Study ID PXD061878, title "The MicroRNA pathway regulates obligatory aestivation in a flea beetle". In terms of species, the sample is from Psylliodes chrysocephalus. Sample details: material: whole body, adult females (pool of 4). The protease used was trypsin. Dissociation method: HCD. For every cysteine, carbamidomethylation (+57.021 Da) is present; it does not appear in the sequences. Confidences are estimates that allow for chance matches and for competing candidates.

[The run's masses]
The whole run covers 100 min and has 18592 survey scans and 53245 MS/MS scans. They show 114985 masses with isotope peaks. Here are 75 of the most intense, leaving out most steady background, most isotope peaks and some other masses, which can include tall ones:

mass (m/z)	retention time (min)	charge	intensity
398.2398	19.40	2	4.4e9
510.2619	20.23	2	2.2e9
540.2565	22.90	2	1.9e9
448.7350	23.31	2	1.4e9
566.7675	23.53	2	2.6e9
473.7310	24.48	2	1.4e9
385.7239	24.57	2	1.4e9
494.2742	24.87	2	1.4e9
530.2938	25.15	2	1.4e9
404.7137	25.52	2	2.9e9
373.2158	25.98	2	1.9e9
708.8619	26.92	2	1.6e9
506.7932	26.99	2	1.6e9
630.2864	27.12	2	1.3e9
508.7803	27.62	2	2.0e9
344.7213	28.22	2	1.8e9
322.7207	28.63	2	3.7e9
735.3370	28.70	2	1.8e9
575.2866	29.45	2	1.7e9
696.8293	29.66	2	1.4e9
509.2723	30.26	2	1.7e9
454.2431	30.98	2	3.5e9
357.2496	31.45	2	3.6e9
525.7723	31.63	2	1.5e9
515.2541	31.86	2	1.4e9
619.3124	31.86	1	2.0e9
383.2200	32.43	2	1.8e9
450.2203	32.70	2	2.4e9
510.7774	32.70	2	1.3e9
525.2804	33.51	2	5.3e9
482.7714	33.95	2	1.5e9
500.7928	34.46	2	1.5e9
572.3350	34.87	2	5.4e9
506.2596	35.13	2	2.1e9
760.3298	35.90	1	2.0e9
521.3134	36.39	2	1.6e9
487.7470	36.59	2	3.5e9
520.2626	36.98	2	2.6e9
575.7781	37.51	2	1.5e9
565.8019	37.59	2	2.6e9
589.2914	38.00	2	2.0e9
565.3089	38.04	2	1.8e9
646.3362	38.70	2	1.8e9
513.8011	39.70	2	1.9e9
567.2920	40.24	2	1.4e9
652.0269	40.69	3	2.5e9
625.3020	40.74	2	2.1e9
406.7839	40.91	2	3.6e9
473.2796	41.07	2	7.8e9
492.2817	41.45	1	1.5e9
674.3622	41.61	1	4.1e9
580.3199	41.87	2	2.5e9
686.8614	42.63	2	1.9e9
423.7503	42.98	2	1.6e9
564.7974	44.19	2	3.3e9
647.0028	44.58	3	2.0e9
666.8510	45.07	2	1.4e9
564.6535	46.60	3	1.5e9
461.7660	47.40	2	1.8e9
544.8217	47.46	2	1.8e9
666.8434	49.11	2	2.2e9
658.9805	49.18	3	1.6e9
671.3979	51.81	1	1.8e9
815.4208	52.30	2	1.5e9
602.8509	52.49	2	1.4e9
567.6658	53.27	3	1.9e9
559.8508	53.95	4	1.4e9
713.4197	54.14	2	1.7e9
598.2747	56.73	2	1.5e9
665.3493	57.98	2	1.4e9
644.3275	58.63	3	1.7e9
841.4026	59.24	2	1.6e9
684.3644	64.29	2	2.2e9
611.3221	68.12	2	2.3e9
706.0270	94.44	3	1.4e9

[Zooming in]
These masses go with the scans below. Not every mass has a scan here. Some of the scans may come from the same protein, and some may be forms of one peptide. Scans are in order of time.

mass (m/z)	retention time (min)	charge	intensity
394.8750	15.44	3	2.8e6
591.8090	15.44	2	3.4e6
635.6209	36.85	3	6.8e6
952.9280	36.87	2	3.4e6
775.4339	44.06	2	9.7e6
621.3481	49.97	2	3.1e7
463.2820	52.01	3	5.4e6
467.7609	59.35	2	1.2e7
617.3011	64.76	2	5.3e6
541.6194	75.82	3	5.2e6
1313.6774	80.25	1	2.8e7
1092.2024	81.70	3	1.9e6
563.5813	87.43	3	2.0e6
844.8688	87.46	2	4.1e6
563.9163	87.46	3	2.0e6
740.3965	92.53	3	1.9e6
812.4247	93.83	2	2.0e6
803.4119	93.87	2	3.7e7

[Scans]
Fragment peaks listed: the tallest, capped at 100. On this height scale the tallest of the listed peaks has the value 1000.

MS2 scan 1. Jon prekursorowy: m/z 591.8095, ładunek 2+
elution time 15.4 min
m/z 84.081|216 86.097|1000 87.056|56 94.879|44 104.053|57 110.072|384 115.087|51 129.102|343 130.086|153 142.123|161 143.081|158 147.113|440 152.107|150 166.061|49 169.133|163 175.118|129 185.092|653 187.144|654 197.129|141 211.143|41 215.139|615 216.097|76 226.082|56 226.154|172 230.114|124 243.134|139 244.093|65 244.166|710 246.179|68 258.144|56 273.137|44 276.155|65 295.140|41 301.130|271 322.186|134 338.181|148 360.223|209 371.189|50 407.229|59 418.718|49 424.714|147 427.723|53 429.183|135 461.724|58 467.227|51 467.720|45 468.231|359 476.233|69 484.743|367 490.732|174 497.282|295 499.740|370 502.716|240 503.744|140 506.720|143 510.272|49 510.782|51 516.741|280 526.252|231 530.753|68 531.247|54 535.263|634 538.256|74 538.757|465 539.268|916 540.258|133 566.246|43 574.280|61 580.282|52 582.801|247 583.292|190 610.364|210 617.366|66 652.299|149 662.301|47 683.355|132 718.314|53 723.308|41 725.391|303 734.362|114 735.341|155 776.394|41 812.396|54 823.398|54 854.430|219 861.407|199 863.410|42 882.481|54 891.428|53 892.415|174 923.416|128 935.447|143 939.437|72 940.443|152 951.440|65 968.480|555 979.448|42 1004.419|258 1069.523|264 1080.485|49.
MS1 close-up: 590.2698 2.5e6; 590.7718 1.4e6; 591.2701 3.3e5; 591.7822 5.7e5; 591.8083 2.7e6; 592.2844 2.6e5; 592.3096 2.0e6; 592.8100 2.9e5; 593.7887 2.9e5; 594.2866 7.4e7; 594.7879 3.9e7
Peaks accounted for: {"y1": 147.113, "y2": 246.179, "y3": 360.223, "y4": 497.282, "y5": 610.364, "y6": 725.391, "y7": 854.430, "y7++": 427.723, "y8": 968.480, "y8++": 484.743, "y9": 1069.523, "y9++": 535.263, "b2": 215.139, "b7": 823.398, "y1-H2O": 129.102, "y1-NH3": 130.086, "y7-H2O++": 418.718, "y8-NH3": 951.440, "y8-NH3++": 476.233, "y9-H2O++": 526.252, "b2-H2O": 197.129, "a2": 187.144, "precursor-H2O++": 582.801, "precursor-NH3++": 583.292, "int. TN": 216.097, "int. NE-H2O": 226.082, "int. NE": 244.093, "imm(K-NH3)": 84.081, "imm(L/I)": 86.097, "imm(N)": 87.056, "imm(H)": 110.072}
Best match: LTNEDIHNVK 0.99
Source protein: Pesticidal crystal protein domain-containing protein (PSYICH_LOCUS13153, A0A9P0D2R2)

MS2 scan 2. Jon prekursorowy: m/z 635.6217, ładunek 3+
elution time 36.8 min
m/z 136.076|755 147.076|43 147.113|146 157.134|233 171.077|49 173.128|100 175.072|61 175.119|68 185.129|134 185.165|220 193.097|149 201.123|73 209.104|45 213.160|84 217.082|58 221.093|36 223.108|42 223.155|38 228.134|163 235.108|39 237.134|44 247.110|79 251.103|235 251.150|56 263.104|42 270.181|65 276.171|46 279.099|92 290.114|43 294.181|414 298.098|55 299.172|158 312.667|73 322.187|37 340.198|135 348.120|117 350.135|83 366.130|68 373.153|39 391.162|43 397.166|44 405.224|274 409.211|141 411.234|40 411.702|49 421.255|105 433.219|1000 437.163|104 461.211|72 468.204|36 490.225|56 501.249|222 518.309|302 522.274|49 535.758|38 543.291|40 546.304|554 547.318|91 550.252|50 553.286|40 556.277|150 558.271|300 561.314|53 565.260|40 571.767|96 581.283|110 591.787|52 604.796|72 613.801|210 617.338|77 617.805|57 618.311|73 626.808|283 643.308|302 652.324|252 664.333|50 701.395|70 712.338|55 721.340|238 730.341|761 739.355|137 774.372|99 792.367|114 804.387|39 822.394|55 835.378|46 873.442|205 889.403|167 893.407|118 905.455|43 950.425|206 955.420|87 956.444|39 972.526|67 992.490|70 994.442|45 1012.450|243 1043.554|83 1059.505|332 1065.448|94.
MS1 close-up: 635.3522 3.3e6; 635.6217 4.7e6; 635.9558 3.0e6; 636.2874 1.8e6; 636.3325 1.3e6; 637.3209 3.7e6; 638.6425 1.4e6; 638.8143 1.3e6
Peaks accounted for: {"y1": 147.113, "y2": 294.181, "y3": 409.211, "y4": 556.277, "y5": 643.308, "y6": 730.341, "y7": 893.407, "y8": 950.425, "y9": 1065.448, "b2": 185.129, "b4": 421.255, "b5": 581.283, "b6": 652.324, "b7": 739.355, "b10": 1012.450, "y2-H2O": 276.171, "b7-H2O": 721.340, "b8-H2O": 822.394, "b8-H2O++": 411.702, "b10-H2O": 994.442, "a2": 157.134, "int. SFD": 350.135, "int. VHC": 397.166, "int. VHCA": 468.204, "imm(Y)": 136.076}
Best match: ALVHCASTDGYSSFDFK 0.99
Source protein: Pesticidal crystal protein domain-containing protein (PSYICH_LOCUS13153, A0A9P0D2R2)

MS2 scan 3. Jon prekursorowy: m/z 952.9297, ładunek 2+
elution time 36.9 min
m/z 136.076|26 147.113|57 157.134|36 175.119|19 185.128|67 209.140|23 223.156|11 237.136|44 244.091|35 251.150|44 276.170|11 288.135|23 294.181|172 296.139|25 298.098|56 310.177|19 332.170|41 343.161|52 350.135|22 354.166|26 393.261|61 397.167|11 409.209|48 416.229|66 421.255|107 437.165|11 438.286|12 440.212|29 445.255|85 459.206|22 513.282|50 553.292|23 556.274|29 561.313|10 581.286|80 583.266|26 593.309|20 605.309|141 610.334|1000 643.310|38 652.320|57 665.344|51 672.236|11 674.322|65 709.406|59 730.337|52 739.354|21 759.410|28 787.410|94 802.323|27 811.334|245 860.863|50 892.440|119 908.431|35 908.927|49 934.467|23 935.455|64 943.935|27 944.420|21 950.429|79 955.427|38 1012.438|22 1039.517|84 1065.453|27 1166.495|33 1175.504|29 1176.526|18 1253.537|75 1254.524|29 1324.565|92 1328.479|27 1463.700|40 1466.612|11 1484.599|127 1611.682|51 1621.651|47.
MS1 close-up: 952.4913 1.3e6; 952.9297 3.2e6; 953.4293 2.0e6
The same neutral mass as scan 2, in a different charge state and at about the same time. Shared peaks include scan 2's y1, y2, y3, y4, y5, y6, y8 and y9.
Peaks accounted for: {"y1": 147.113, "y2": 294.181, "y3": 409.209, "y4": 556.274, "y5": 643.310, "y6": 730.337, "y8": 950.429, "y9": 1065.453, "y10": 1166.495, "y11": 1253.537, "y12": 1324.565, "y13": 1484.599, "y14": 1621.651, "y14++": 811.334, "y15++": 860.863, "b2": 185.128, "b4": 421.255, "b5": 581.286, "b6": 652.320, "b7": 739.354, "b9": 955.427, "b10": 1012.438, "b11": 1175.504, "b15": 1611.682, "y2-H2O": 276.170, "y13-H2O": 1466.612, "y14-H2O++": 802.323, "a2": 157.134, "a4": 393.261, "a5": 553.292, "precursor-H2O++": 943.935, "precursor-NH3++": 944.420, "int. SFD": 350.135, "int. VHC": 397.167, "int. TDGY": 437.165, "imm(Y)": 136.076}
Best match: ALVHCASTDGYSSFDFK 0.99
Source protein: Pesticidal crystal protein domain-containing protein (PSYICH_LOCUS13153, A0A9P0D2R2)

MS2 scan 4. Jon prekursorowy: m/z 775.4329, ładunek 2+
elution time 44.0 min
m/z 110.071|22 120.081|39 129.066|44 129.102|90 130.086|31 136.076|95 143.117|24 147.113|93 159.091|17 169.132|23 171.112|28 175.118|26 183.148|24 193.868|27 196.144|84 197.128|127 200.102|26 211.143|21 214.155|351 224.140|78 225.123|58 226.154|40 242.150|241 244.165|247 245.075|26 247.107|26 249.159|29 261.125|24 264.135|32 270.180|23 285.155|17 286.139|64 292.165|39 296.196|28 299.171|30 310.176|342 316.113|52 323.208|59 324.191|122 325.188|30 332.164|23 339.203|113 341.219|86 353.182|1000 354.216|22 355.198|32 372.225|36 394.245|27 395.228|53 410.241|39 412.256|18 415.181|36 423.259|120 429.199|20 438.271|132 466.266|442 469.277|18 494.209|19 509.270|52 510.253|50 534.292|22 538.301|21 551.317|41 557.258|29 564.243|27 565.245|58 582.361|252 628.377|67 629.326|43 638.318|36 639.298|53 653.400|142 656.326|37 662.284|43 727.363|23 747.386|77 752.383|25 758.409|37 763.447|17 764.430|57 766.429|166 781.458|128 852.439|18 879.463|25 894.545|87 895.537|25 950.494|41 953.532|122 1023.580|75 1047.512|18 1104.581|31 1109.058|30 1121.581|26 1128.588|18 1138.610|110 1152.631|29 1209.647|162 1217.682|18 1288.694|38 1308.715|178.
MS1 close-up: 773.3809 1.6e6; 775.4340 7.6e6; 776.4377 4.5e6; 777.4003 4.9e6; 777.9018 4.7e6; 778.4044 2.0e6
Peaks accounted for: {"y1": 147.113, "y2": 244.165, "y3": 372.225, "y5": 582.361, "y6": 653.400, "y7": 781.458, "y8": 894.545, "y9": 1023.580, "y10": 1138.610, "y11": 1209.647, "y12": 1308.715, "b2": 242.150, "b3": 341.219, "b4": 412.256, "b6": 656.326, "y1-H2O": 129.102, "y1-NH3": 130.086, "y2-H2O": 226.154, "y3-H2O": 354.216, "y3-NH3": 355.198, "y7-NH3": 764.430, "y10-NH3": 1121.581, "b2-H2O": 224.140, "b2-NH3": 225.123, "b3-H2O": 323.208, "b3-NH3": 324.191, "b4-H2O": 394.245, "b4-NH3": 395.228, "b5-H2O": 509.270, "b5-NH3": 510.253, "b6-H2O": 638.318, "b6-NH3": 639.298, "b7-NH3": 752.383, "b8-H2O": 879.463, "b9-H2O": 950.494, "b12-H2O": 1288.694, "a2": 214.155, "precursor-H2O++": 766.429, "int. VA-CO": 143.117, "int. VA": 171.112, "int. PL-CO": 183.148, "int. QA": 200.102, "int. PL": 211.143, "int. DE": 245.075, "int. VAD": 286.139, "int. ADE": 316.113, "int. PLQ": 339.203, "int. IQAP": 410.241, "int. VADE": 415.181, "int. ADEI": 429.199}
Best match: QIVADEIQAPLQPK 0.99
Source protein: Pesticidal crystal protein domain-containing protein (PSYICH_LOCUS13153, A0A9P0D2R2)

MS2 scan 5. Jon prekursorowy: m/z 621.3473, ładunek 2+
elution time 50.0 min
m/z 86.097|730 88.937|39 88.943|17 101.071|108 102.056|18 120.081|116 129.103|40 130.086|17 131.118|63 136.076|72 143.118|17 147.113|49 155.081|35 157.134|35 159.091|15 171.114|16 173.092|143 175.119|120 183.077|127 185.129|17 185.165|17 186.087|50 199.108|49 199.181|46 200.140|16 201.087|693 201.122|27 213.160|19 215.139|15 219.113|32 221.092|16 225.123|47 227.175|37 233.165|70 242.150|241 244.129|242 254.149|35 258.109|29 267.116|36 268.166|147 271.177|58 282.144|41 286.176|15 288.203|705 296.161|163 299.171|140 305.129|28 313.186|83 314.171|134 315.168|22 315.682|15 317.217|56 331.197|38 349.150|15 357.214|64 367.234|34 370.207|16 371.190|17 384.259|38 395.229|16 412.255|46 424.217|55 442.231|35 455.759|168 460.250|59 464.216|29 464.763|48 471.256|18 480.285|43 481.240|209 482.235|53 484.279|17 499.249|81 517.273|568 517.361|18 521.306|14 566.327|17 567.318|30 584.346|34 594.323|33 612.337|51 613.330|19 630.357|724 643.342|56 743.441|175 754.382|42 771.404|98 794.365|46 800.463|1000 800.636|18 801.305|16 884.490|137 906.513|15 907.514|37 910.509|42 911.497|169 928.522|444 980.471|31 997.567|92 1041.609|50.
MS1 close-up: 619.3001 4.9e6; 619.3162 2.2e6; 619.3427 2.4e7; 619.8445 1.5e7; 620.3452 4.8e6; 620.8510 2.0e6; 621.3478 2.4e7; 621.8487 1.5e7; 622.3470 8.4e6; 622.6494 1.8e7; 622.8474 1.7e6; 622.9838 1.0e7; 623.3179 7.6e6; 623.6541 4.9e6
Peaks accounted for: {"y1": 175.119, "y2": 288.203, "y4": 460.250, "y5": 517.273, "y6": 630.357, "y6++": 315.682, "y7": 743.441, "y8": 800.463, "y9": 928.522, "y9++": 464.763, "y10": 1041.609, "y10++": 521.306, "b2": 201.087, "b3": 314.171, "b4": 442.231, "b5": 499.249, "b6": 612.337, "y2-NH3": 271.177, "y6-NH3": 613.330, "y9-H2O": 910.509, "y9-NH3": 911.497, "y9-H2O++": 455.759, "b2-H2O": 183.077, "b3-H2O": 296.161, "b4-H2O": 424.217, "b5-H2O": 481.240, "b6-H2O": 594.323, "a1": 102.056, "a2": 173.092, "a3": 286.176, "a5": 471.256, "int. GI-CO": 143.118, "int. AI-CO": 157.134, "int. GI": 171.114, "int. AI": 185.129, "int. QG": 186.087, "int. IL-CO": 199.181, "int. IL": 227.175, "int. IQ": 242.150, "int. IQG": 299.171, "int. AIQ": 313.186, "int. AIQG": 370.207, "int. IQGI": 412.255, "imm(L/I)": 86.097, "imm(Q)": 101.071}
Best match: EAIQGILGGDLR 0.99
Source protein: Pesticidal crystal protein domain-containing protein (PSYICH_LOCUS13153, A0A9P0D2R2)

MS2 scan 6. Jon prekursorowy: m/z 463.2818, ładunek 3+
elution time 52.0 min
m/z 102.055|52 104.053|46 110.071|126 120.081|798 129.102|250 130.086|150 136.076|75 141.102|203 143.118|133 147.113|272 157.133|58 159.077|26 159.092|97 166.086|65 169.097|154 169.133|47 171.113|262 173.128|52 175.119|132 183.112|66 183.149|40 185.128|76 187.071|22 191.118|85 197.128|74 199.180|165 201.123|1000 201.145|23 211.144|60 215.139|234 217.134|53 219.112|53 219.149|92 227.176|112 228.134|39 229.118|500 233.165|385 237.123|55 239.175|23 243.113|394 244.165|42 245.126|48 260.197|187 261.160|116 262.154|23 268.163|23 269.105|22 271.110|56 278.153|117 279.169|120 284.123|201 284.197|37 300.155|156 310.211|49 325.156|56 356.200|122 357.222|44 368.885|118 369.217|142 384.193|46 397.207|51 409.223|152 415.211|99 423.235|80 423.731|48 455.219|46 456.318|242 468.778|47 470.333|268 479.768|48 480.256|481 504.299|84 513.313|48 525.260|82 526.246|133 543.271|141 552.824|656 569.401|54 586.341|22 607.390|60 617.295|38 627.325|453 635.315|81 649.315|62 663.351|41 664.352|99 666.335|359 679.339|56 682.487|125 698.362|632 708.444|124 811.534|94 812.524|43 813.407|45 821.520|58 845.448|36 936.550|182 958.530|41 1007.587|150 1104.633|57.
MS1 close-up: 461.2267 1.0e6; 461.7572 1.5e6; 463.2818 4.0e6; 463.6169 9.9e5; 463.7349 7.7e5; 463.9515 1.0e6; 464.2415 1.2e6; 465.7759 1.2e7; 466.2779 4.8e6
Peaks accounted for: {"y1": 147.113, "y2": 260.197, "y4": 470.333, "y5": 607.390, "y6": 708.444, "y7": 821.520, "y8": 936.550, "y8++": 468.778, "y9": 1007.587, "y9++": 504.299, "y10": 1104.633, "y10++": 552.824, "y10+++": 368.885, "b2": 171.113, "b3": 284.197, "y1-H2O": 129.102, "y1-NH3": 130.086, "a2": 143.118, "int. GLP": 268.163, "int. PAD": 284.123, "int. ADL": 300.155, "int. LPAD": 397.207, "int. PADLTH": 635.315, "imm(H)": 110.071, "y10+++ M+1": 369.217}
Best match: IGLPADLTHPLLK 0.99
Source protein: Dynactin subunit 4 (PSYICH_LOCUS2436, A0A9P0CLB1)

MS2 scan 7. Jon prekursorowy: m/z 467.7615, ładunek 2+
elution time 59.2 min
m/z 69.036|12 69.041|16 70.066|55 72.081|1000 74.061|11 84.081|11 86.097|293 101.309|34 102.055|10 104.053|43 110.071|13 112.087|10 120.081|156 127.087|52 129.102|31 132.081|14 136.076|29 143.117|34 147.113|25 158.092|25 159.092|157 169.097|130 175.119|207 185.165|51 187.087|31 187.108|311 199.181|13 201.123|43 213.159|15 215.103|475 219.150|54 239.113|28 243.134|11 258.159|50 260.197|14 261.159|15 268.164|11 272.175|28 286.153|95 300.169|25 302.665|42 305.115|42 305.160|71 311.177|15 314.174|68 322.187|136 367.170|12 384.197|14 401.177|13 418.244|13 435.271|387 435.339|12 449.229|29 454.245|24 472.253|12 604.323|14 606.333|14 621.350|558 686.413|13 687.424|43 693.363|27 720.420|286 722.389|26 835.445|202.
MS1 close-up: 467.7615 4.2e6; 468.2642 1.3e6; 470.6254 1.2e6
Peaks accounted for: {"y1": 175.119, "y2": 322.187, "y3": 435.271, "y4": 621.350, "y4++": 311.177, "y5": 720.420, "y6": 835.445, "b2": 215.103, "b3": 314.174, "y1-NH3": 158.092, "y2-NH3": 305.160, "y3-NH3": 418.244, "y4-NH3": 604.323, "y4-NH3++": 302.665, "a2": 187.108, "int. VW-CO": 258.159, "int. IF": 261.159, "int. WI-CO": 272.175, "int. VW": 286.153, "int. WI": 300.169, "imm(V)": 72.081, "imm(L/I)": 86.097, "imm(R-NH3)": 112.087, "imm(F)": 120.081, "imm(W)": 159.092}
Best match: VDVWIFR 0.99
Source protein: Pesticidal crystal protein domain-containing protein (PSYICH_LOCUS13153, A0A9P0D2R2)

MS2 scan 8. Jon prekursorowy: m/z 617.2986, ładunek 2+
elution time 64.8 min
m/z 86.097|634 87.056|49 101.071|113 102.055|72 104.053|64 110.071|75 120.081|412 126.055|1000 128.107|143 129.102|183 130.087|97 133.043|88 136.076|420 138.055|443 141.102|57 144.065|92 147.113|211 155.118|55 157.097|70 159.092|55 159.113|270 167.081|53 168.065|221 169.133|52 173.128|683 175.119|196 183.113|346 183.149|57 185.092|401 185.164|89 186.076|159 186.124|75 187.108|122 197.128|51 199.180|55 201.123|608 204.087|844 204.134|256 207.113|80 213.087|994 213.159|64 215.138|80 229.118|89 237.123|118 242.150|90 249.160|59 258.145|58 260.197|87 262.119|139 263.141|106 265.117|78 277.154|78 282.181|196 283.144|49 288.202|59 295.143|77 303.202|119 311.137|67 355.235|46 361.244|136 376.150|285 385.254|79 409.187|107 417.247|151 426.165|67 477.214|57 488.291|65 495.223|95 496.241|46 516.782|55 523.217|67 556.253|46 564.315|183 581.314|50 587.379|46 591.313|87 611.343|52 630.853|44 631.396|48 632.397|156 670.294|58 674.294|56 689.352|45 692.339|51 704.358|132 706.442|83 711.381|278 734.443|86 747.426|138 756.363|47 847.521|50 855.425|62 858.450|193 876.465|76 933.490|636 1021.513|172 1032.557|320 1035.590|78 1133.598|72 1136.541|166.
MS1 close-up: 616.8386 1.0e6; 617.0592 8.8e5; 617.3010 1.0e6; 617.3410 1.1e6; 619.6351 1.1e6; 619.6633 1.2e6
Peaks accounted for: {"y1": 147.113, "y2": 204.134, "y3": 303.202, "y4": 417.247, "y5": 564.315, "y6": 711.381, "y7": 858.450, "y8": 1021.513, "y9": 1136.541, "b2": 213.087, "b3": 376.150, "b4": 523.217, "y1-H2O": 129.102, "y1-NH3": 130.087, "y2-H2O": 186.124, "y2-NH3": 187.108, "a2": 185.092, "a4": 495.223, "int. FFN": 409.187, "int. DYF": 426.165, "int. FFFN": 556.253, "imm(N)": 87.056, "imm(F)": 120.081, "imm(Y)": 136.076}
Best match: PDYFFFNVGK 0.99
Source protein: Pesticidal crystal protein domain-containing protein (PSYICH_LOCUS13153, A0A9P0D2R2)

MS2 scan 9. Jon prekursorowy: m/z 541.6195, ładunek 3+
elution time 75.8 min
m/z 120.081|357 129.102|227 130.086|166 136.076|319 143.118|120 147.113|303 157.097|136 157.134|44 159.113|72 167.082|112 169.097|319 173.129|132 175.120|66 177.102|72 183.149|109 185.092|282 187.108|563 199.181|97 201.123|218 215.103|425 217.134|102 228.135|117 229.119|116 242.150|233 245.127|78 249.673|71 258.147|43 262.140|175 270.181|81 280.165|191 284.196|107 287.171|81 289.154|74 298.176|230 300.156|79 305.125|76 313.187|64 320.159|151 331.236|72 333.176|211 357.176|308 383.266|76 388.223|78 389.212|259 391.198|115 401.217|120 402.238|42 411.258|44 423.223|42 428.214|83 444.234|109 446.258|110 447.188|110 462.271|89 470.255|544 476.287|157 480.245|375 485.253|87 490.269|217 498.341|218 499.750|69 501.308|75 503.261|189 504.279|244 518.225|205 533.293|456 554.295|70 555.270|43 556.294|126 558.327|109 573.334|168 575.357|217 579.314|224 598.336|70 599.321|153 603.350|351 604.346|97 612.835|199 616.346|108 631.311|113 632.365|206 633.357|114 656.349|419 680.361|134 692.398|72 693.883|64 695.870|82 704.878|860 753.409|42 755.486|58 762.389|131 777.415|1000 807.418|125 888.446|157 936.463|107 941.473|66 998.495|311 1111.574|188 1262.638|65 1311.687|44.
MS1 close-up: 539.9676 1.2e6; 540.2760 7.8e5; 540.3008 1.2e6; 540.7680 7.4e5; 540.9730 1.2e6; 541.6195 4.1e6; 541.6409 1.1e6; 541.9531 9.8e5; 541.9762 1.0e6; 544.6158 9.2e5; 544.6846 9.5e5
Peaks accounted for: {"y1": 147.113, "y3": 423.223, "y4": 480.245, "y5": 579.314, "y6": 692.398, "y7": 807.418, "y8": 936.463, "b4": 503.261, "b5": 616.346, "y1-H2O": 129.102, "y1-NH3": 130.086, "y2-H2O": 258.147, "b4-H2O": 485.253, "b5-H2O": 598.336, "b5-NH3": 599.321, "imm(F)": 120.081}
Best match: QFINIAEDLVGFEK 0.98
Source protein: Pesticidal crystal protein domain-containing protein (PSYICH_LOCUS13153, A0A9P0D2R2)

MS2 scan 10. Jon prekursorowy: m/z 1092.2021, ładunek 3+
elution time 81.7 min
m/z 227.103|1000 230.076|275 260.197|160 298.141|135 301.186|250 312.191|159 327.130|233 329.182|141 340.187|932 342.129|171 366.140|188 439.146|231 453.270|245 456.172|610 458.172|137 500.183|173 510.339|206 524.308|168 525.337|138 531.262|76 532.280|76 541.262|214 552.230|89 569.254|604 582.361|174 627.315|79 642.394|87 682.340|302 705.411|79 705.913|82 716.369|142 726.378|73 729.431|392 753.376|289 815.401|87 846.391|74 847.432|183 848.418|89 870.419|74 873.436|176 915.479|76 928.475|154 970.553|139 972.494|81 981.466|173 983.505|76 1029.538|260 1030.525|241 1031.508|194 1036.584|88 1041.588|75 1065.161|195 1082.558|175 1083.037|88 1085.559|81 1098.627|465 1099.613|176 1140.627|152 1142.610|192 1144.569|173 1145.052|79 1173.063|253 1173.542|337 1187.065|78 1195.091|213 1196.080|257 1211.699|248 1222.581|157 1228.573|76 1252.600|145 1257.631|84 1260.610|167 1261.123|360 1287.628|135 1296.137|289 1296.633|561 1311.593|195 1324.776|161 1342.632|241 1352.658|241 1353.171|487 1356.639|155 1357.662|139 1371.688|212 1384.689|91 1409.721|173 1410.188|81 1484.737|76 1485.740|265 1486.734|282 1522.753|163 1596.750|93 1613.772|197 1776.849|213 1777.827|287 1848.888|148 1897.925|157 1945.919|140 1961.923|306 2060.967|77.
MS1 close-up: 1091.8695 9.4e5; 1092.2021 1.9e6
Peaks accounted for: {"y2": 260.197, "y4": 510.339, "y7": 915.479, "y8": 1029.538, "y9": 1142.610, "y10": 1257.631, "y11": 1371.688, "y12": 1485.740, "y13": 1613.772, "y14": 1776.849, "y16": 1961.923, "y16++": 981.466, "y17": 2060.967, "y19++": 1144.569, "y20++": 1195.091, "y21++": 1260.610, "y22++": 1296.137, "y23++": 1352.658, "b2": 230.076, "b3": 327.130, "b4": 456.172, "b5": 569.254, "b6": 682.340, "b7": 753.376, "y13-NH3": 1596.750, "y22-NH3++": 1287.628, "b4-NH3": 439.146, "b5-NH3": 552.230, "a5": 541.262, "int. TNL": 329.182, "int. PEI": 340.187, "int. DPE": 342.129, "int. PEIL": 453.270, "int. PEILA": 524.308, "y21++ M+1": 1261.123, "y22++ M+1": 1296.633, "y23++ M+1": 1353.171, "y12 M+1": 1486.734}
Best match: NDPEILAMTNLVNAYQNNDINEFEHILK selected as M+2 0.90 / NDPEILAMTN[Deamidated]LVNAYQNNDINEFEHILK selected as M+1 0.10
The extra dalton could be deamidation or an isotope peak.
Source protein: COP9 signalosome complex subunit 2 (PSYICH_LOCUS4504, A0A9P0CJE3)

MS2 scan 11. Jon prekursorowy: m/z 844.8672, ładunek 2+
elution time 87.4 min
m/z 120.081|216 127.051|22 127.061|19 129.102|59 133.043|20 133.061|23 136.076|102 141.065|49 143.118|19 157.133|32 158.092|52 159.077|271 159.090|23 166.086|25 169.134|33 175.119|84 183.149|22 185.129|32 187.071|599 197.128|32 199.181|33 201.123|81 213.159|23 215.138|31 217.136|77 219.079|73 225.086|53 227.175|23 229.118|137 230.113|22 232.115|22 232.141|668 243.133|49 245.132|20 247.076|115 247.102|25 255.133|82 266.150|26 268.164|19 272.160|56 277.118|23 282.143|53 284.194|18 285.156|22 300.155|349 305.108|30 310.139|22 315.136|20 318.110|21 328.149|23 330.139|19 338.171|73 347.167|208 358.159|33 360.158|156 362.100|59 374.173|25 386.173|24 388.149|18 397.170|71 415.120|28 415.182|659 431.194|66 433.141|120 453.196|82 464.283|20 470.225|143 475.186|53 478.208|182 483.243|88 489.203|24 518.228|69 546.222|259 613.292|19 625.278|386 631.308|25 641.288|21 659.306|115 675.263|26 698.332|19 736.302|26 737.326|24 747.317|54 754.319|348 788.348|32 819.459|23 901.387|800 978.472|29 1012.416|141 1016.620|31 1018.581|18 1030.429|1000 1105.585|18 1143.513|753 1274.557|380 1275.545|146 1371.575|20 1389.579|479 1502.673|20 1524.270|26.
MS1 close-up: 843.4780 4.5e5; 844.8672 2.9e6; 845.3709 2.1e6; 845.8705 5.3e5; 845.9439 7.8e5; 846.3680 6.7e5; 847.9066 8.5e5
Peaks accounted for: {"y1": 175.119, "y2": 232.141, "y3": 347.167, "y4": 478.208, "y5": 625.278, "y6": 754.319, "y7": 901.387, "y8": 1030.429, "y9": 1143.513, "y10": 1274.557, "y11": 1389.579, "y12": 1502.673, "b2": 187.071, "b3": 300.155, "b4": 415.182, "b5": 546.222, "b6": 659.306, "b7": 788.348, "y1-NH3": 158.092, "y3-NH3": 330.139, "y6-H2O": 736.302, "y8-H2O": 1012.416, "y11-H2O": 1371.575, "b3-H2O": 282.143, "b4-H2O": 397.170, "a2": 159.077, "a3": 272.160, "a5": 518.228, "a6": 631.308, "int. AL-CO": 157.133, "int. AL": 185.129, "int. LD-CO": 201.123, "int. LE-CO": 215.138, "int. ML-CO": 217.136, "int. DM-CO": 219.079, "int. LD": 229.118, "int. LE": 243.133, "int. ML": 245.132, "int. DM": 247.076, "int. EF": 277.118, "int. LDM": 360.158, "int. MLE": 374.173, "int. ALDM": 431.194, "int. DMLE": 489.203, "imm(F)": 120.081}
Best match: DALDMLEFEFMDGR 0.99
Source protein: Pesticidal crystal protein domain-containing protein (PSYICH_LOCUS13153, A0A9P0D2R2)

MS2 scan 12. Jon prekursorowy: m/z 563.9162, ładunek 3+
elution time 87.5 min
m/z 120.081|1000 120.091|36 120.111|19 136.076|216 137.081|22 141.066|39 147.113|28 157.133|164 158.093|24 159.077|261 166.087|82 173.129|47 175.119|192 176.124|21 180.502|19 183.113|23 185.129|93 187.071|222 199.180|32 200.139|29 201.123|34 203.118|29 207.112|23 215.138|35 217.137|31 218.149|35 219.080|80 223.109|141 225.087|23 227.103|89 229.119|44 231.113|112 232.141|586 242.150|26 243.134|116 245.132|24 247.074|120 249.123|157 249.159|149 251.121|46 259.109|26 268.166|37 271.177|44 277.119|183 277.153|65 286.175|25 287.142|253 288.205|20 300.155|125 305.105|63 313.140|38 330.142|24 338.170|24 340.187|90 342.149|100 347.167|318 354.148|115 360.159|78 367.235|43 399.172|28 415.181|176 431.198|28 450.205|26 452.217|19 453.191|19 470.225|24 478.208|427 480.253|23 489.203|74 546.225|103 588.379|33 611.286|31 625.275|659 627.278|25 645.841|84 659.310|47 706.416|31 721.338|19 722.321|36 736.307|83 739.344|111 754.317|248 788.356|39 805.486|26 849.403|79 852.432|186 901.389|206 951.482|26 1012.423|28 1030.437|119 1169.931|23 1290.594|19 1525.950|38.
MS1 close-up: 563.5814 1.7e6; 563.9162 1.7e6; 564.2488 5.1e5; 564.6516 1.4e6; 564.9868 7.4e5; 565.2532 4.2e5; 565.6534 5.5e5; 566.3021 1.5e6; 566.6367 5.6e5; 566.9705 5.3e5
Peaks accounted for: {"y1": 175.119, "y2": 232.141, "y3": 347.167, "y4": 478.208, "y5": 625.275, "y5++": 313.140, "y6": 754.317, "y7": 901.389, "y8": 1030.437, "b2": 187.071, "b3": 300.155, "b4": 415.181, "b5": 546.225, "b6": 659.310, "b7": 788.356, "y1-NH3": 158.093, "y3-NH3": 330.142, "y6-H2O": 736.307, "y8-H2O": 1012.423, "a2": 159.077, "int. AL-CO": 157.133, "int. AL": 185.129, "int. LD-CO": 201.123, "int. LE-CO": 215.138, "int. ML-CO": 217.137, "int. DM-CO": 219.080, "int. LD": 229.119, "int. LE": 243.134, "int. ML": 245.132, "int. DM": 247.074, "int. EF-CO": 249.123, "int. EF-H2O": 259.109, "int. EF": 277.119, "int. LDM": 360.159, "int. ALDM": 431.198, "int. DMLE": 489.203, "imm(F)": 120.081, "y1 M+1": 176.124}
Best match: DALDMLEFEFMDGR selected as M+1 0.99
Source protein: Pesticidal crystal protein domain-containing protein (PSYICH_LOCUS13153, A0A9P0D2R2)

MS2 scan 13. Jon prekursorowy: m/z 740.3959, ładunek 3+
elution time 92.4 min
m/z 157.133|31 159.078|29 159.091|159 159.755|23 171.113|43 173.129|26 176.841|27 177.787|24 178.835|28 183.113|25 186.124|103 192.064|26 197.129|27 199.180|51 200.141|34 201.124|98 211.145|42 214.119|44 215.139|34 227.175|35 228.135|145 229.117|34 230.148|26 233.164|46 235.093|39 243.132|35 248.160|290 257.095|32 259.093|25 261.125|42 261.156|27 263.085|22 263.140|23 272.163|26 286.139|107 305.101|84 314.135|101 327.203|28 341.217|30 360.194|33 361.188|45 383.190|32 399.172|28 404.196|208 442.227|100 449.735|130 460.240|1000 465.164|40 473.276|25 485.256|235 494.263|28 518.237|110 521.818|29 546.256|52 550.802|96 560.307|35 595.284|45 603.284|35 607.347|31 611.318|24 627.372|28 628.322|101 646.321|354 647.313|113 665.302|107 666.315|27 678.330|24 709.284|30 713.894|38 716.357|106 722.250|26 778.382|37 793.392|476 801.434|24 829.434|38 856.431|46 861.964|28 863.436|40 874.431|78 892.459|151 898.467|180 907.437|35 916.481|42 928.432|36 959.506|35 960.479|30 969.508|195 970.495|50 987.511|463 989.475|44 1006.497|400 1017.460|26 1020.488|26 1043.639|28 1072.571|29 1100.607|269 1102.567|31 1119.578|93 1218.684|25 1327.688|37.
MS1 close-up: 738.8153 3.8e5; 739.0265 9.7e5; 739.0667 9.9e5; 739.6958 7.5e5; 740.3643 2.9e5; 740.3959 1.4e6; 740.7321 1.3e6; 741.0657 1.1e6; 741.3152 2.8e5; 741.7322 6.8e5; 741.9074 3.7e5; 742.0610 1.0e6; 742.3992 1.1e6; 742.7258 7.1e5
Peaks accounted for: {"y2": 248.160, "y4": 460.240, "y5": 646.321, "y6": 793.392, "y7": 892.459, "y8": 1006.497, "y9": 1119.578, "b2": 211.145, "b4": 473.276, "b7": 716.357, "b8": 829.434, "b9": 916.481, "b10": 987.511, "b11": 1100.607, "y2-H2O": 230.148, "y4-H2O": 442.227, "y7-H2O": 874.431, "y8-NH3": 989.475, "y9-NH3": 1102.567, "b9-H2O": 898.467, "b10-H2O": 969.508, "int. SA": 159.078, "int. GL": 171.113, "int. LS-CO": 173.129, "int. LS-H2O": 183.113, "int. NV-CO": 186.124, "int. LI-CO": 199.180, "int. IN-CO": 200.141, "int. LS": 201.124, "int. NV": 214.119, "int. LI": 227.175, "int. IN": 228.135, "int. PY": 261.125, "int. YV": 263.140, "int. LSA": 272.163, "int. VGE": 286.139, "int. PDT": 314.135, "int. INV": 327.203, "int. LIN": 341.217, "int. PYV": 360.194, "int. NVF": 361.188, "int. PYVGE": 546.256, "imm(W)": 159.091}
Best match: IPYVGEGLSALINVFWPDTK 0.99
Source protein: Pesticidal crystal protein domain-containing protein (PSYICH_LOCUS13153, A0A9P0D2R2)

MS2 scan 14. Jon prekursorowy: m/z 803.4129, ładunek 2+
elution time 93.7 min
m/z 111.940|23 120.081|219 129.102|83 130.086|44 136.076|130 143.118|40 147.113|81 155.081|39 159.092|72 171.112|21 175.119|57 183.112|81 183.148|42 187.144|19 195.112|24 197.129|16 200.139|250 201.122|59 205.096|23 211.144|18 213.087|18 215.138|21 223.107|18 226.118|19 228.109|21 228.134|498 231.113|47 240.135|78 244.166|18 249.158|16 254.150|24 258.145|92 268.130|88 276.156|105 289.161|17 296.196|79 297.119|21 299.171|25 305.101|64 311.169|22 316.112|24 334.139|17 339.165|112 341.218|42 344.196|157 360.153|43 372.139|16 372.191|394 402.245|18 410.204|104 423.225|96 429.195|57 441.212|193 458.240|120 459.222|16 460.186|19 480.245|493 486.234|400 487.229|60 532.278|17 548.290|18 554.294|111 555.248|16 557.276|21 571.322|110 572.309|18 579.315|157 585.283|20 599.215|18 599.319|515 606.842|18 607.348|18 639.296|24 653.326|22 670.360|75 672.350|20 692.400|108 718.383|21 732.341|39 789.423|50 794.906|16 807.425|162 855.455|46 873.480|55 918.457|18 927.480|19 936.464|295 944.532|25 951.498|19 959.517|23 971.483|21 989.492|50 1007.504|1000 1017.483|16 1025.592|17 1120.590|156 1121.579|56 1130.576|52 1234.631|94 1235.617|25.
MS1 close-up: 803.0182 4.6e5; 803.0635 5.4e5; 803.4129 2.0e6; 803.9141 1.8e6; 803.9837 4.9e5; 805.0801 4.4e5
Relative to scan 9, the neutral mass is about 17.03 Da lighter. Shared peaks include that scan's y1, y3, y4, y5, y6, y7 and y8. Shifted by that mass: scan 9's b4 to 486.234, b5 to 599.319.
Peaks accounted for: {"y1": 147.113, "y2": 276.156, "y3": 423.225, "y4": 480.245, "y5": 579.315, "y6": 692.400, "y7": 807.425, "y8": 936.464, "y9": 1007.504, "y10": 1120.590, "y11": 1234.631, "b3": 372.191, "b4": 486.234, "b5": 599.319, "b6": 670.360, "y1-H2O": 129.102, "y1-NH3": 130.086, "y2-H2O": 258.145, "y8-H2O": 918.457, "y9-H2O": 989.492, "b6-NH3": 653.326, "a2": 231.113, "a3": 344.196, "a4": 458.240, "a5": 571.322, "int. IN-CO": 200.139, "int. GF": 205.096, "int. IN": 228.134, "int. NIA": 299.171, "int. AED": 316.112, "int. GFE": 334.139, "int. INI": 341.218, "int. IAED": 429.195, "imm(F)": 120.081}
Best match: [Gln->pyro-Glu]-QFINIAEDLVGFEK 0.99
Source protein: Pesticidal crystal protein domain-containing protein (PSYICH_LOCUS13153, A0A9P0D2R2)

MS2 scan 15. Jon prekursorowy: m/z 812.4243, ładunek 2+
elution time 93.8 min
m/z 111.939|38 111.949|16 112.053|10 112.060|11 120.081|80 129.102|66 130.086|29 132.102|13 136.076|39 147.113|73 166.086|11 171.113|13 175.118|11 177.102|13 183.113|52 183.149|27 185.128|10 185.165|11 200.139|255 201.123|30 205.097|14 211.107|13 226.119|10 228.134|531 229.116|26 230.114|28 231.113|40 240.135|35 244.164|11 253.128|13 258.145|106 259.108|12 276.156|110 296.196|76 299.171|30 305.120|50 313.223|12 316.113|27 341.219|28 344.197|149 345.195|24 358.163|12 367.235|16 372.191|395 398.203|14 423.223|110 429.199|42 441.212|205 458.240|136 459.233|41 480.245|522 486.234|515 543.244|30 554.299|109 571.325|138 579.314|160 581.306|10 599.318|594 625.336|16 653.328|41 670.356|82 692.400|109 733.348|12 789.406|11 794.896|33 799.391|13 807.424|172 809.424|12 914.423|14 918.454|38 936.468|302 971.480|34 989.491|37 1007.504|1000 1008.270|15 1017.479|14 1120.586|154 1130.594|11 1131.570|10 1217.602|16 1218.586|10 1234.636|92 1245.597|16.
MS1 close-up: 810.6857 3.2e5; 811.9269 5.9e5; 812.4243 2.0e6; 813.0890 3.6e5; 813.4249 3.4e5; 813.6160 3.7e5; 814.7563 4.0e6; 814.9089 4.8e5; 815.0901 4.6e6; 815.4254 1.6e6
Peaks accounted for: {"y1": 147.113, "y2": 276.156, "y3": 423.223, "y4": 480.245, "y5": 579.314, "y6": 692.400, "y7": 807.424, "y8": 936.468, "y9": 1007.504, "y10": 1120.586, "y11": 1234.636, "y1-H2O": 129.102, "y1-NH3": 130.086, "y2-H2O": 258.145, "y7-H2O": 789.406, "y8-H2O": 918.454, "y9-H2O": 989.491, "y11-NH3": 1217.602, "b2-NH3": 259.108, "b3-NH3": 372.191, "b4-NH3": 486.234, "b5-NH3": 599.318, "b6-NH3": 670.356, "b7-NH3": 799.391, "b8-NH3": 914.423, "int. GF-CO": 177.102, "int. IA": 185.128, "int. IN-CO": 200.139, "int. DL-CO": 201.123, "int. GF": 205.097, "int. IN": 228.134, "int. DL": 229.116, "int. NIA": 299.171, "int. AED": 316.113, "int. INI": 341.219, "int. EDL": 358.163, "int. IAED": 429.199, "imm(F)": 120.081}
Best match: QFINIAEDLVGFEK selected as M+1 0.60 / Q[Deamidated]FINIAEDLVGFEK 0.35
The extra dalton could be deamidation or an isotope peak.
Source protein: Pesticidal crystal protein domain-containing protein (PSYICH_LOCUS13153, A0A9P0D2R2)

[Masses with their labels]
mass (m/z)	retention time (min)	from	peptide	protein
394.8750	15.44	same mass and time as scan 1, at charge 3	LTNEDIHNVK	Pesticidal crystal protein domain-containing protein (A0A9P0D2R2)
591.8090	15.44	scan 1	LTNEDIHNVK	Pesticidal crystal protein domain-containing protein (A0A9P0D2R2)
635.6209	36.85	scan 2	ALVHCASTDGYSSFDFK	Pesticidal crystal protein domain-containing protein (A0A9P0D2R2)
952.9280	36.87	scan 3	ALVHCASTDGYSSFDFK	Pesticidal crystal protein domain-containing protein (A0A9P0D2R2)
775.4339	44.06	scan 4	QIVADEIQAPLQPK	Pesticidal crystal protein domain-containing protein (A0A9P0D2R2)
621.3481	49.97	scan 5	EAIQGILGGDLR	Pesticidal crystal protein domain-containing protein (A0A9P0D2R2)
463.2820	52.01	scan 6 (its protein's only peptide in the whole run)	IGLPADLTHPLLK	Dynactin subunit 4 (A0A9P0CLB1) (rests on one peptide)
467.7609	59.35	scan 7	VDVWIFR	Pesticidal crystal protein domain-containing protein (A0A9P0D2R2)
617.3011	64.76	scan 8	PDYFFFNVGK	Pesticidal crystal protein domain-containing protein (A0A9P0D2R2)
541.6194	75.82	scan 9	QFINIAEDLVGFEK	Pesticidal crystal protein domain-containing protein (A0A9P0D2R2)
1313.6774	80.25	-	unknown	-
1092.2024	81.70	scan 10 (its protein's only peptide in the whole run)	NDPEILAMTNLVNAYQNNDINEFEHILK selected as M+2	COP9 signalosome complex subunit 2 (A0A9P0CJE3) (rests on one peptide)
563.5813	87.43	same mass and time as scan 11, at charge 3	DALDMLEFEFMDGR	Pesticidal crystal protein domain-containing protein (A0A9P0D2R2)
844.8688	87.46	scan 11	DALDMLEFEFMDGR	Pesticidal crystal protein domain-containing protein (A0A9P0D2R2)
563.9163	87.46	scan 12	DALDMLEFEFMDGR selected as M+1	Pesticidal crystal protein domain-containing protein (A0A9P0D2R2)
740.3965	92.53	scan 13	IPYVGEGLSALINVFWPDTK	Pesticidal crystal protein domain-containing protein (A0A9P0D2R2)
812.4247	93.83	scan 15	QFINIAEDLVGFEK selected as M+1 (uncertain)	Pesticidal crystal protein domain-containing protein (A0A9P0D2R2)
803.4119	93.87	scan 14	[Gln->pyro-Glu]-QFINIAEDLVGFEK	Pesticidal crystal protein domain-containing protein (A0A9P0D2R2)

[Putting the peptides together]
- Scans 1, 2, 3, 4, 5, 7, 8, 9, 11, 12, 13, 14 and 15: 9 peptides of Pesticidal crystal protein domain-containing protein (PSYICH_LOCUS13153, A0A9P0D2R2). These scans cover residues 32-41, 95-111, 136-155, 176-187, 212-225, 271-280, 374-387, 399-405 and 454-467 of its 520 residues.